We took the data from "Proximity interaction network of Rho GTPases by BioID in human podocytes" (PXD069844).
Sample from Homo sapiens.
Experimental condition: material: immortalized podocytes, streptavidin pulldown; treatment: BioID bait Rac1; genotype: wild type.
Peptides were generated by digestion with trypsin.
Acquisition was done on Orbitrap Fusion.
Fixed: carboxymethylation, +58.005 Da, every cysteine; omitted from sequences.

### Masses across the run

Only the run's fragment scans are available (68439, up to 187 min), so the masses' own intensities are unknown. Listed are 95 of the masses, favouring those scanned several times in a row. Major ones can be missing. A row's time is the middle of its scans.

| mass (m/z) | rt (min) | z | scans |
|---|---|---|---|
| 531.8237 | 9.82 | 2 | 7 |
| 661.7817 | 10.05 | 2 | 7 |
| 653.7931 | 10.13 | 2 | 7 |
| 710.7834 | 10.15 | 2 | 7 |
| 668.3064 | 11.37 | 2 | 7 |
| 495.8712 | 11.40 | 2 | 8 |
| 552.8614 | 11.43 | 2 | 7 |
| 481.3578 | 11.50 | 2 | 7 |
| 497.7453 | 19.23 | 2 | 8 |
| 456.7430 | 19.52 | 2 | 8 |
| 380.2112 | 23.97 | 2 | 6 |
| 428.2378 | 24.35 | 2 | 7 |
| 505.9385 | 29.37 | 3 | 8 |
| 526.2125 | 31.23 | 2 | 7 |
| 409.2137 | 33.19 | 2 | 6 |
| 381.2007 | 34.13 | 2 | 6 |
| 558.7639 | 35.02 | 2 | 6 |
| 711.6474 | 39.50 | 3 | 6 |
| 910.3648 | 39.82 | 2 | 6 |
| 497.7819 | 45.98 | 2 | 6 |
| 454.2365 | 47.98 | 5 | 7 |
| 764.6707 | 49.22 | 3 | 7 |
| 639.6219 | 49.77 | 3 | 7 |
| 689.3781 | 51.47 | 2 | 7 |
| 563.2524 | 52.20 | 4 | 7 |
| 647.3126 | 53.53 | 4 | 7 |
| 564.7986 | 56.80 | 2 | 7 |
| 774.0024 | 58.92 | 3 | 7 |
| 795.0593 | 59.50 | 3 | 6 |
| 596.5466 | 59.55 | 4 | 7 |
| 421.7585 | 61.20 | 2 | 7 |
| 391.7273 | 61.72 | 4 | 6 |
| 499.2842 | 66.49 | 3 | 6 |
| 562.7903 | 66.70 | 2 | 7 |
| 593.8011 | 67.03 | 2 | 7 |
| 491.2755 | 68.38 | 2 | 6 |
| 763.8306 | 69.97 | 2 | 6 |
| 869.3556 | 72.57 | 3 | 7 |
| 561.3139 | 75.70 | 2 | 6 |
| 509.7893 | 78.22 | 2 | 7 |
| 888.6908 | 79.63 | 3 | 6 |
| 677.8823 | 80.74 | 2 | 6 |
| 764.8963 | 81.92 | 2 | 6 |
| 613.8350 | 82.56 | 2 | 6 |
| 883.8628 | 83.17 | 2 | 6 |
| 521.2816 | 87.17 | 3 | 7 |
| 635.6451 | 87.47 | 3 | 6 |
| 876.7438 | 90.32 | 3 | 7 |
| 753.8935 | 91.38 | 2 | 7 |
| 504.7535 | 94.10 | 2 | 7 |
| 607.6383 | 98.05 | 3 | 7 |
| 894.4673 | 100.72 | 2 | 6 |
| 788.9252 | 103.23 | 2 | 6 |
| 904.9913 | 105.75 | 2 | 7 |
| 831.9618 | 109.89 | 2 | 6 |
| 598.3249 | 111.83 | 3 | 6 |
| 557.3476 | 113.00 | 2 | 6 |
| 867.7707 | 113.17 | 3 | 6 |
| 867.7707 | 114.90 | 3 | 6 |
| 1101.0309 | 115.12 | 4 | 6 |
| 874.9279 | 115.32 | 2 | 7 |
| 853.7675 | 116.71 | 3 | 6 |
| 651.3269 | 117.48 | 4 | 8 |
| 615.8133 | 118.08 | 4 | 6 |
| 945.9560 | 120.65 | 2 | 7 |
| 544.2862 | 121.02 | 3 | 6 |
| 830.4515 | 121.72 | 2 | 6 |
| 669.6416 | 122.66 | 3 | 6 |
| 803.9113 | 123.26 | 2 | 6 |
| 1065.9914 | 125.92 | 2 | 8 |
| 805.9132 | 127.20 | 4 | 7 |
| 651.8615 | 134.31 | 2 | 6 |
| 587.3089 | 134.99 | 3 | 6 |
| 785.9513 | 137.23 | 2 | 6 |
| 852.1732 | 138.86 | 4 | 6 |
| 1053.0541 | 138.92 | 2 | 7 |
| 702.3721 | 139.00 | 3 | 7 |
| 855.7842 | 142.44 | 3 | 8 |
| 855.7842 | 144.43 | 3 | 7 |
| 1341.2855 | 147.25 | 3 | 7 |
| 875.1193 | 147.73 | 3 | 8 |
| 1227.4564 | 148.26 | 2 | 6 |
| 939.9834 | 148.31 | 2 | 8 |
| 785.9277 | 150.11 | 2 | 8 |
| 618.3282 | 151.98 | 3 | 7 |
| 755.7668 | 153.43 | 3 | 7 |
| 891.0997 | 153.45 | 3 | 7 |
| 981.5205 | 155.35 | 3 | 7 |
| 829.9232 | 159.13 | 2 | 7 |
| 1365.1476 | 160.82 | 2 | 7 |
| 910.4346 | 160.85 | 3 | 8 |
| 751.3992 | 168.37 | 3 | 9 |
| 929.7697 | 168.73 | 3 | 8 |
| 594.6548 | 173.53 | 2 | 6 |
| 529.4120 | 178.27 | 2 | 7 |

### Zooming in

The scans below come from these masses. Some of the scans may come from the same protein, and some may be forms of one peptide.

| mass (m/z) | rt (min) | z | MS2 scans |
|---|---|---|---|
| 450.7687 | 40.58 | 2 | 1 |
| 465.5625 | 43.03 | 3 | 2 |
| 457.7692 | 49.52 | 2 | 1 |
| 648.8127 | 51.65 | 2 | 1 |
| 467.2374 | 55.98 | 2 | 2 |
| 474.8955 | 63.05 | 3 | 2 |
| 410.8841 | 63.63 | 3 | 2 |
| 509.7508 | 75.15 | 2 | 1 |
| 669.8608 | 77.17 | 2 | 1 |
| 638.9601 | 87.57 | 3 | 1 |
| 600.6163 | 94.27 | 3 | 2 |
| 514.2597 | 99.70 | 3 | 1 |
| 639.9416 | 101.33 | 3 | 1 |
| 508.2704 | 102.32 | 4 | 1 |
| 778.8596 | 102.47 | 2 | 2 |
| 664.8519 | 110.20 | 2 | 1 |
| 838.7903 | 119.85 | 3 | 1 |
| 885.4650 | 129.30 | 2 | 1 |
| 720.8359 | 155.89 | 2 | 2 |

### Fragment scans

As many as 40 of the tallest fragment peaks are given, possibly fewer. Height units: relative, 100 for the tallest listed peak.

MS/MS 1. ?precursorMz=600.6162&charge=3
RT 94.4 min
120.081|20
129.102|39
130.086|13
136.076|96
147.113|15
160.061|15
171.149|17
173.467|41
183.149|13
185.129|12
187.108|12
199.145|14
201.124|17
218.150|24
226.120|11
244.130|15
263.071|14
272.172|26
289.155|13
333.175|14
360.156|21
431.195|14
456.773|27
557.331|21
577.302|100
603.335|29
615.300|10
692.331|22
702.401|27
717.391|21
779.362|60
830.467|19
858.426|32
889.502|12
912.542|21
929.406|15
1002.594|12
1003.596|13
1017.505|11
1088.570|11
Plausible peptides:
* DKVTIADDYSDPFDAK (0.99)
Fragment annotation: 577.302 is y5, 136.076 is Y immonium, 779.362 is y7, 129.102 is y1-H2O, 858.426 is b8, 218.150 is y2, 692.331 is y6, 557.331 is b5, 360.156 is int(DPF), 120.081 is F immonium, 201.124 is y2-NH3, 147.113 is y1, 244.130 is b2, 333.175 is y3, 431.195 is int(PFDA), 289.155 is y5^2, 130.086 is y1-NH3, 185.129 is int(IA), 226.120 is b2-H2O

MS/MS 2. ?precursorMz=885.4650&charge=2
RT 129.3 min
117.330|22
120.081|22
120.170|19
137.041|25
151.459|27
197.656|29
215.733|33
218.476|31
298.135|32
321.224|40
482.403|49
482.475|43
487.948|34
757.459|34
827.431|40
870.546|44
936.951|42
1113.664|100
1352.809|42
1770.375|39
Plausible peptides:
* ACANPAAGSVILLENLR (0.90)
Fragment annotation: 1113.664 is y10, 870.546 is y7, 1352.809 is y13, 757.459 is y6

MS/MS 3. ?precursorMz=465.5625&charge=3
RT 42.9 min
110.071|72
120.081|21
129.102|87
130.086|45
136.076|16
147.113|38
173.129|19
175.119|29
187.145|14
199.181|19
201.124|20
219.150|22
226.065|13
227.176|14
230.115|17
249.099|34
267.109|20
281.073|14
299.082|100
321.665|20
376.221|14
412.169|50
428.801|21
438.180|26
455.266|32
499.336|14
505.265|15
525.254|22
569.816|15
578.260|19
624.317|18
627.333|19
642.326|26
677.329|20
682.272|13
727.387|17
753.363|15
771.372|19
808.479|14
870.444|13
Plausible peptides:
* CHLLVEHETQK (0.99)
Fragment annotation: 299.082 is b2, 129.102 is y1-H2O, 110.071 is H immonium, 412.169 is b3, 130.086 is y1-NH3, 147.113 is y1, 249.099 is int(EH-H2O), 642.326 is y5, 525.254 is b4, 267.109 is int(EH), 321.665 is y5^2, 199.181 is int(LL-CO), 771.372 is y6, 624.317 is b5, 230.115 is int(TQ), 505.265 is y4, 753.363 is b6, 281.073 is b2-H2O, 227.176 is int(LL), 376.221 is y3, 870.444 is y7

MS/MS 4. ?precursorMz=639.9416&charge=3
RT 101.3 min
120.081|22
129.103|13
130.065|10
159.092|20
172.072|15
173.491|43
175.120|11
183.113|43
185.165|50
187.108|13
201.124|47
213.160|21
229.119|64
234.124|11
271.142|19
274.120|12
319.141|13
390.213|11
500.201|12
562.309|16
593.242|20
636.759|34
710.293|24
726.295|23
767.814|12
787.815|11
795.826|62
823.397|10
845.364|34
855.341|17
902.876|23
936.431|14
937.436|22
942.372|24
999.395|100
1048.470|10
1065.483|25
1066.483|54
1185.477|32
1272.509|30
Plausible peptides:
* LDVGNFSWGSECCTRK (0.99)
Fragment annotation: 999.395 is y8, 229.119 is b2, 795.826 is y13^2, 201.124 is a2, 845.364 is y14^2, 636.759 is y10^2, 1185.477 is y9, 1272.509 is y10, 710.293 is y11^2, 942.372 is y7, 902.876 is y15^2, 726.295 is y5, 120.081 is F immonium, 593.242 is y9^2, 159.092 is W immonium, 271.142 is int(VGN), 855.341 is y6, 172.072 is int(GN), 129.103 is y1-H2O, 319.141 is int(GNF), 500.201 is y8^2, 274.120 is int(SW)

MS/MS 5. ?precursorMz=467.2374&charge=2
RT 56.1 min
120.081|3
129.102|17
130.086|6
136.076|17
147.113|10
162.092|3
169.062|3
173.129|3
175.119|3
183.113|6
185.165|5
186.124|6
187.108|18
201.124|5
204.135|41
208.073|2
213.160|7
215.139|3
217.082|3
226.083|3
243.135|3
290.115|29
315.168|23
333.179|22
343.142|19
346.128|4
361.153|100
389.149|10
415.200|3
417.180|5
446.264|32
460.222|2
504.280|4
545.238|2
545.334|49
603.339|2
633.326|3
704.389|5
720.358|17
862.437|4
Plausible peptides:
* AD(-18.01)GYVLEGK (0.90)
Fragment annotation: 361.153 is a4, 545.334 is y5, 204.135 is y2, 446.264 is y4, 315.168 is y3-H2O, 333.179 is y3, 187.108 is y2-NH3, 136.076 is Y immonium, 129.102 is y1-H2O, 389.149 is b4, 147.113 is y1, 213.160 is int(VL), 186.124 is y2-H2O, 130.086 is y1-NH3, 185.165 is int(VL-CO), 417.180 is int(D(-18.01)GYV), 862.437 is y8, 226.083 is b3, 243.135 is int(LE), 215.139 is int(LE-CO), 169.062 is b2, 208.073 is b3-H2O

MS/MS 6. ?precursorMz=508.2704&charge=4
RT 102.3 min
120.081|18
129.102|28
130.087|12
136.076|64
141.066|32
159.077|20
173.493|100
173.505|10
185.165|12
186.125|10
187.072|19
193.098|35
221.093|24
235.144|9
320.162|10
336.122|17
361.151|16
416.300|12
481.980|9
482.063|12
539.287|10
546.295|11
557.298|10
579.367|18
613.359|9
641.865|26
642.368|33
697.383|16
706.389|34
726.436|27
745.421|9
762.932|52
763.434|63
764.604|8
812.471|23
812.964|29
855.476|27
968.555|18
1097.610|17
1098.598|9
Plausible peptides:
* ADGYVLEGKELEFYLRK (0.99)
Fragment annotation: 136.076 is Y immonium, 763.434 is y12^2+i, 762.932 is y12^2, 193.098 is int(GY-CO), 706.389 is y11^2, 642.368 is y10^2+i, 129.102 is y1-H2O, 726.436 is y5, 855.476 is y6, 641.865 is y10^2, 221.093 is int(GY), 812.471 is y13^2, 159.077 is a2, 187.072 is b2, 120.081 is F immonium, 968.555 is y7, 579.367 is y4, 336.122 is int(DGY), 1097.610 is y8, 697.383 is y11-H2O^2, 130.087 is y1-NH3, 416.300 is y3, 320.162 is int(GYV), 186.125 is int(GK), 613.359 is y9^2

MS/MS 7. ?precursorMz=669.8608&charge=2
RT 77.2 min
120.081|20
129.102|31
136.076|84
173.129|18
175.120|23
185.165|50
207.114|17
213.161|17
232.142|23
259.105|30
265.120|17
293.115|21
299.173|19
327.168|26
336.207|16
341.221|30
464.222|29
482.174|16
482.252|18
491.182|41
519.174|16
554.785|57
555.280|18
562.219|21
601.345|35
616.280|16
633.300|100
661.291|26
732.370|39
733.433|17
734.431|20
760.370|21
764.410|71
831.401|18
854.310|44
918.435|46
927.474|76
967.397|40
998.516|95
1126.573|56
Plausible peptides:
* LVQAYYQQIGR (0.99)
Fragment annotation: 998.516 is y8, 136.076 is Y immonium, 927.474 is y7, 764.410 is y6, 1126.573 is y9, 185.165 is a2, 601.345 is y5, 341.221 is b3, 232.142 is y2, 175.120 is y1, 299.173 is int(VQA), 555.280 is y9-NH3^2, 213.161 is b2

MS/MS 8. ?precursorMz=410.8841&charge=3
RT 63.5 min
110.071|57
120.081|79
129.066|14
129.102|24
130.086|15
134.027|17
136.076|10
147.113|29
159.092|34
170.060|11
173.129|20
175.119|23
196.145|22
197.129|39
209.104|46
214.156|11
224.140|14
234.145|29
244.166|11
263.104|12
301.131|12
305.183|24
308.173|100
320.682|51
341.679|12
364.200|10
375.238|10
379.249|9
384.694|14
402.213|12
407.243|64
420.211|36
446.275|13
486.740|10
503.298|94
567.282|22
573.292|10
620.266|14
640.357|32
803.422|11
Plausible peptides:
* QIWYHGAISR (0.99)
Fragment annotation: 503.298 is y5, 110.071 is H immonium, 320.682 is y6^2, 159.092 is W immonium, 640.357 is y6, 175.119 is y1, 224.140 is b2-H2O, 446.275 is y4, 402.213 is y7^2, 803.422 is y7, 214.156 is a2, 375.238 is y3, 573.292 is b4-H2O, 136.076 is Y immonium, 486.740 is y8-NH3^2
Likely interfering peptide: AHVVPCFDASK, charge 3, m/z 411.20; its peaks: 147.113 is y1, 209.104 is b2, 234.145 is y2, 305.183 is y3, 308.173 is b3, 407.243 is b4, 420.211 is y4, 567.282 is y5

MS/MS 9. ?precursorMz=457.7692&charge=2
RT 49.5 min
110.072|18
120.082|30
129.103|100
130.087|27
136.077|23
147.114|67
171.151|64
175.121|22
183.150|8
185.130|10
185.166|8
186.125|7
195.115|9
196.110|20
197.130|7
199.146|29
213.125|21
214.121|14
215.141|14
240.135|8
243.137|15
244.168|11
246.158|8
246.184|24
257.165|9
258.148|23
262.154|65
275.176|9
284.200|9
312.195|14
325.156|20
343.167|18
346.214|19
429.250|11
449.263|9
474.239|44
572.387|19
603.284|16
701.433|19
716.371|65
Plausible peptides:
* VNELAIQK (0.90)
Fragment annotation: 129.103 is y1-H2O, 147.114 is y1, 130.087 is y1-NH3, 258.148 is y2-NH3, 196.110 is b2-H2O, 325.156 is b3-H2O, 701.433 is y6, 572.387 is y5, 343.167 is b3, 214.121 is b2, 257.165 is y2-H2O, 449.263 is precursor-NH3^2, 275.176 is y2, 186.125 is a2

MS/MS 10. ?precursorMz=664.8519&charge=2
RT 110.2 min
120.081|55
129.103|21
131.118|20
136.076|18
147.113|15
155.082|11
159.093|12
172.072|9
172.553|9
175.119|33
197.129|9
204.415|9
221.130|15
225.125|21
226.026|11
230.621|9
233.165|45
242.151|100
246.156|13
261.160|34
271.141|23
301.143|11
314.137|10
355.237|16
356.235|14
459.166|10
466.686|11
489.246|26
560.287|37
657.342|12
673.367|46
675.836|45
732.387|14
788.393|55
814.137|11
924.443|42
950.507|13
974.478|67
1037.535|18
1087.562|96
Plausible peptides:
* LQLWDIAGQER (0.99)
Fragment annotation: 242.151 is b2, 1087.562 is y9, 974.478 is y8, 788.393 is y7, 673.367 is y6, 560.287 is y5, 175.119 is y1, 489.246 is y4, 225.125 is b2-NH3, 355.237 is b3, 159.093 is W immonium

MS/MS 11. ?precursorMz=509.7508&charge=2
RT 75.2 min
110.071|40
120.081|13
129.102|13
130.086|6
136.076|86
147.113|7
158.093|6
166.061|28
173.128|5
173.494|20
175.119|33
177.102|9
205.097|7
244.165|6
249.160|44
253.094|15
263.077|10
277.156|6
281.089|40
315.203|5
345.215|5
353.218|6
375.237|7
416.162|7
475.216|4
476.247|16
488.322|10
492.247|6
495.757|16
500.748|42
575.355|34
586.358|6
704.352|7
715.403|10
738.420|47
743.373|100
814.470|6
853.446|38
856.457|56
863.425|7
Plausible peptides:
* (+27.99)-HDYSLSLR (0.90)
Fragment annotation: 136.076 is Y immonium, 738.420 is y6, 500.748 is precursor-H2O^2, 110.071 is H immonium, 281.089 is b2, 853.446 is y7, 575.355 is y5, 175.119 is y1, 166.061 is b1, 253.094 is a2, 488.322 is y4, 263.077 is b2-H2O, 375.237 is y3, 416.162 is a3, 158.093 is y1-NH3

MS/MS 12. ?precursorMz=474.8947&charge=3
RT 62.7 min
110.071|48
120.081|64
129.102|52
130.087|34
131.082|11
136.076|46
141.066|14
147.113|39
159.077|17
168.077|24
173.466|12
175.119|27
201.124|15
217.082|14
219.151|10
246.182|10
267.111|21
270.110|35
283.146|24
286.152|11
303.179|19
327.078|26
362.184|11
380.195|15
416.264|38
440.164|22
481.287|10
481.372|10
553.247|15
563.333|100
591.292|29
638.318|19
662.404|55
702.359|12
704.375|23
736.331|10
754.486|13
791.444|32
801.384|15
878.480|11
Plausible peptides:
* (+27.99)-CHLLVEHETQK (0.30)
Fragment annotation: 129.102 is y1-H2O, 110.071 is H immonium, 147.113 is y1, 130.087 is y1-NH3, 327.078 is b2, 440.164 is b3, 553.247 is b4

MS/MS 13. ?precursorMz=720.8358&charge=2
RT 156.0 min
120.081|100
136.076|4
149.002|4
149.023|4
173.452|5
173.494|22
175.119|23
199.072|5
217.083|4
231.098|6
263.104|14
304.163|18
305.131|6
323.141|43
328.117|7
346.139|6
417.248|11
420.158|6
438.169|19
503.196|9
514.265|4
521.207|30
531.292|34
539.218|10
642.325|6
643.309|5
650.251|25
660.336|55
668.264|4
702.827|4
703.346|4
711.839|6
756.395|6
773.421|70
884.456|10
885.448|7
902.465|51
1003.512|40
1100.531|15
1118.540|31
Plausible peptides:
* (+27.99)-FFDTELENLER (0.90)
Fragment annotation: 120.081 is F immonium, 773.421 is y6, 660.336 is y5, 902.465 is y7, 323.141 is b2, 1003.512 is y8, 531.292 is y4, 1118.540 is y9, 521.207 is b4-H2O, 650.251 is b5-H2O, 175.119 is y1, 438.169 is b3, 304.163 is y2, 1100.531 is y9-H2O, 263.104 is int(FD), 417.248 is y3, 539.218 is b4, 884.456 is y7-H2O, 711.839 is precursor-H2O^2, 420.158 is b3-H2O, 231.098 is int(TE), 756.395 is y6-NH3, 305.131 is b2-H2O, 642.325 is y5-H2O, 643.309 is y5-NH3, 199.072 is int(DT-H2O), 668.264 is b5, 217.083 is int(DT), 514.265 is y4-NH3

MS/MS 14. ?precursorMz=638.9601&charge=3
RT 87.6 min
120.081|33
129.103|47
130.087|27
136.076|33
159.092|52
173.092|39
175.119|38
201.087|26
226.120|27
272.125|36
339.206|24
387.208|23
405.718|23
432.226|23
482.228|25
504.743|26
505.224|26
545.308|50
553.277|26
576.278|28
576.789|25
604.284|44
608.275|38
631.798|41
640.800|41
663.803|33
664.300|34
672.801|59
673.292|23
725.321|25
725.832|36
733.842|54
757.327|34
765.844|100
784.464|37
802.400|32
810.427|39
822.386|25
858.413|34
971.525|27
Plausible peptides:
* EAALWEM(+15.99)EEHQLQER (0.99)
Fragment annotation: 765.844 is y11^2, 672.801 is y10^2, 733.842 is y11-CH4SO^2, 159.092 is W immonium, 545.308 is y4, 640.800 is y10-CH4SO^2, 810.427 is y6, 173.092 is a2, 175.119 is y1, 608.275 is y9^2, 272.125 is b3, 664.300 is y10-NH3^2, 757.327 is y11-NH3^2, 663.803 is y10-H2O^2, 576.278 is y9-CH4SO^2, 553.277 is b5-H2O, 201.087 is b2, 822.386 is y12^2, 432.226 is y3, 405.718 is y6^2

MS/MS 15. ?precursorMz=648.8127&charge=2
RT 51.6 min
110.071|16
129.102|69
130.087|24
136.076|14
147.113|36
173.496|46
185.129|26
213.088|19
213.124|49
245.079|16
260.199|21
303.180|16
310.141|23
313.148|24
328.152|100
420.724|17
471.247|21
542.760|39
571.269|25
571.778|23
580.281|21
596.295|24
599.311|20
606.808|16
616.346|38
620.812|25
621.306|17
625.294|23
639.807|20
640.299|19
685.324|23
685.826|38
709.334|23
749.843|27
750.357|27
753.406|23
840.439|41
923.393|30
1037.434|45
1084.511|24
Plausible peptides:
* (+27.99)-ALDESHNQNLK (0.80)
Fragment annotation: 328.152 is b3, 129.102 is y1-H2O, 213.124 is b2, 1037.434 is b9, 840.439 is y7, 542.760 is y9^2, 616.346 is y5, 147.113 is y1, 923.393 is b8, 185.129 is a2, 1084.511 is y9, 130.087 is y1-NH3, 310.141 is b3-H2O, 753.406 is y6, 260.199 is y2, 639.807 is precursor-H2O^2, 640.299 is precursor-NH3^2, 420.724 is y7^2, 245.079 is int(DE), 110.071 is H immonium

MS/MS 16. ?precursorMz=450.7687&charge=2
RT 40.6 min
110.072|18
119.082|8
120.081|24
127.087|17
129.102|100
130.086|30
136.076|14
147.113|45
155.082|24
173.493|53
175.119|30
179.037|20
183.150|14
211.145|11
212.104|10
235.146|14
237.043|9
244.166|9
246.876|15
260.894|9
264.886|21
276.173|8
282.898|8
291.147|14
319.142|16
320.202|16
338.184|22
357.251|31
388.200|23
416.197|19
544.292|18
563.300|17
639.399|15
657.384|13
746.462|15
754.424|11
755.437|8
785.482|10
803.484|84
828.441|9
Plausible peptides:
* PGGGFKPIK (0.99)
Fragment annotation: 129.102 is y1-H2O, 803.484 is y8, 147.113 is y1, 357.251 is y3, 130.086 is y1-NH3, 120.081 is F immonium, 155.082 is b2, 388.200 is a5, 416.197 is b5, 544.292 is b6, 127.087 is a2, 319.142 is int(GGGF), 746.462 is y7, 754.424 is b8, 212.104 is b3

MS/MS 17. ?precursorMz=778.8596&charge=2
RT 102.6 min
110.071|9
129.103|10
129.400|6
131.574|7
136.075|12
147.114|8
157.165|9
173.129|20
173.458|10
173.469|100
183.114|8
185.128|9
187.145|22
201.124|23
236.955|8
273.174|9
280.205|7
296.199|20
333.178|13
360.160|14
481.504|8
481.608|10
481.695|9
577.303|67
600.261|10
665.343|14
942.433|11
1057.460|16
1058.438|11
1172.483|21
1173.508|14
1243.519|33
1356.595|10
Relative to scan 1, the neutral mass is about 243.12 Da lighter. Shared peaks include scan 1's y1, y3 and y5.
Plausible peptides:
* VTIADDYSDPFDAK (0.99)
Fragment annotation: 577.303 is y5, 1243.519 is y11, 201.124 is b2, 1172.483 is y10, 173.129 is a2, 296.199 is b3-H2O, 1057.460 is y9, 360.160 is int(DPF), 333.178 is y3, 136.075 is Y immonium, 942.433 is y8, 1356.595 is y12, 129.103 is y1-H2O, 185.128 is int(IA), 147.114 is y1, 183.114 is b2-H2O

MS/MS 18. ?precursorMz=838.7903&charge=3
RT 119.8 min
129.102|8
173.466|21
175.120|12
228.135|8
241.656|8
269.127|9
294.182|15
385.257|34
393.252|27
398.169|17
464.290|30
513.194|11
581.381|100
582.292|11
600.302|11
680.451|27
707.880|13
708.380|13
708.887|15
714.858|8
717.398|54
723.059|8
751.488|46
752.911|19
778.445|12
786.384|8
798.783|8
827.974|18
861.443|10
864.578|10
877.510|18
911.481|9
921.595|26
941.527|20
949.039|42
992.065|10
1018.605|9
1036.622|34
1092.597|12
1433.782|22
Plausible peptides:
* SLQTTSPPVVAPGNEN(+0.98)GLAVPVPLR (0.98)
Fragment annotation: 581.381 is y5, 717.398 is y14^2, 751.488 is y7, 949.039 is y19^2, 385.257 is y3, 1036.622 is y10, 464.290 is int(PPVVA), 680.451 is y6, 393.252 is int(PPVV), 921.595 is y9, 1433.782 is y14, 752.911 is y15^2, 398.169 is int(PGNE), 294.182 is int(PPV), 708.887 is y14-NH3^2, 175.120 is y1, 600.302 is b6-H2O, 513.194 is int(PGNEN(+0.98)), 864.578 is y8, 269.127 is int(PGN), 911.481 is b9

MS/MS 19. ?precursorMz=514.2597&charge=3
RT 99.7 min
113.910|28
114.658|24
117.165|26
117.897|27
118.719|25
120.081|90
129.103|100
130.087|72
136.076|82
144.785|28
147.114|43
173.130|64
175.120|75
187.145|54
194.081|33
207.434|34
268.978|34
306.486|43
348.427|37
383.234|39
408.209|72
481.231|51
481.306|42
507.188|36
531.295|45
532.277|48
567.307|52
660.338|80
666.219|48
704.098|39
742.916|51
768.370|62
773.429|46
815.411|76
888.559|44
Compared with scan 13, the neutral mass is about 100.10 Da heavier. Recurring here: scan 13's y1, y4, y5 and y6. Shifted by that mass: scan 13's b5 to 768.370 (b6 here).
Plausible peptides:
* KFFDTELENLER (0.90)
Fragment annotation: 120.081 is F immonium, 660.338 is y5, 175.120 is y1, 768.370 is b6, 773.429 is y6, 531.295 is y4

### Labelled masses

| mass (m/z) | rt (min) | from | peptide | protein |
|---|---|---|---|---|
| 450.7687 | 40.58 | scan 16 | PGGGFKPIK | SHB |
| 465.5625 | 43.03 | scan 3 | CHLLVEHETQK | STK10 (or a close relative) |
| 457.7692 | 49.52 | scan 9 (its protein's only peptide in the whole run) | VNELAIQK | PIK3CB (rests on one peptide) |
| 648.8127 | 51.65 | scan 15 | (+27.99)-ALDESHNQNLK (uncertain) | STK10, if the peptide is right |
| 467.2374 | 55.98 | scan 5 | AD(-18.01)GYVLEGK | RPS8 |
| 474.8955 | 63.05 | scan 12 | (+27.99)-CHLLVEHETQK (only a guess) | STK10 (or a close relative), if the peptide is right |
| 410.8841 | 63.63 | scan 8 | QIWYHGAISR | SHB |
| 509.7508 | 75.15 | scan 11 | (+27.99)-HDYSLSLR | SHB |
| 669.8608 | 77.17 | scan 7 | LVQAYYQQIGR | EVC |
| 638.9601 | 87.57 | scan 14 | EAALWEM(+15.99)EEHQLQER | STK10 |
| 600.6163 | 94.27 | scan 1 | DKVTIADDYSDPFDAK | SHB |
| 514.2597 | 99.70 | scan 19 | KFFDTELENLER | STK10 |
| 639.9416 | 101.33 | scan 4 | LDVGNFSWGSECCTRK | RPS8 |
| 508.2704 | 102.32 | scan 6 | ADGYVLEGKELEFYLRK | RPS8 |
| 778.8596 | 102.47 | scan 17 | VTIADDYSDPFDAK | SHB |
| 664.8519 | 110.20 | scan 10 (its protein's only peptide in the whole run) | LQLWDIAGQER | RAB32 (or a close relative) (rests on one peptide) |
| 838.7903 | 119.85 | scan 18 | SLQTTSPPVVAPGNEN(+0.98)GLAVPVPLR | STK10 |
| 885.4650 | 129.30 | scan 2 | ACANPAAGSVILLENLR | PGK1 |
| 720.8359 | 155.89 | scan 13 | (+27.99)-FFDTELENLER | STK10 |

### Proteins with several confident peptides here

- Scans 1, 8, 11, 16 and 17: 5 peptides of SH2 domain-containing adapter protein B (SHB, Q15464). These scans cover residues 238-253, 377-385, 408-417 and 442-449 of its 509 residues.
- Scans 3, 13, 14, 18 and 19: 5 peptides of Serine/threonine-protein kinase 10 (STK10, O94804). These scans cover residues 387-411, 607-618, 740-754 and 888-898 of its 968 residues. 1 of the peptides could also come from a close relative. Scans 12 and 15 may belong here too.
- Scans 4, 5 and 6: 3 peptides of Small ribosomal subunit protein eS8 (RPS8, P62241). These scans cover residues 60-75 and 185-201 of its 208 residues.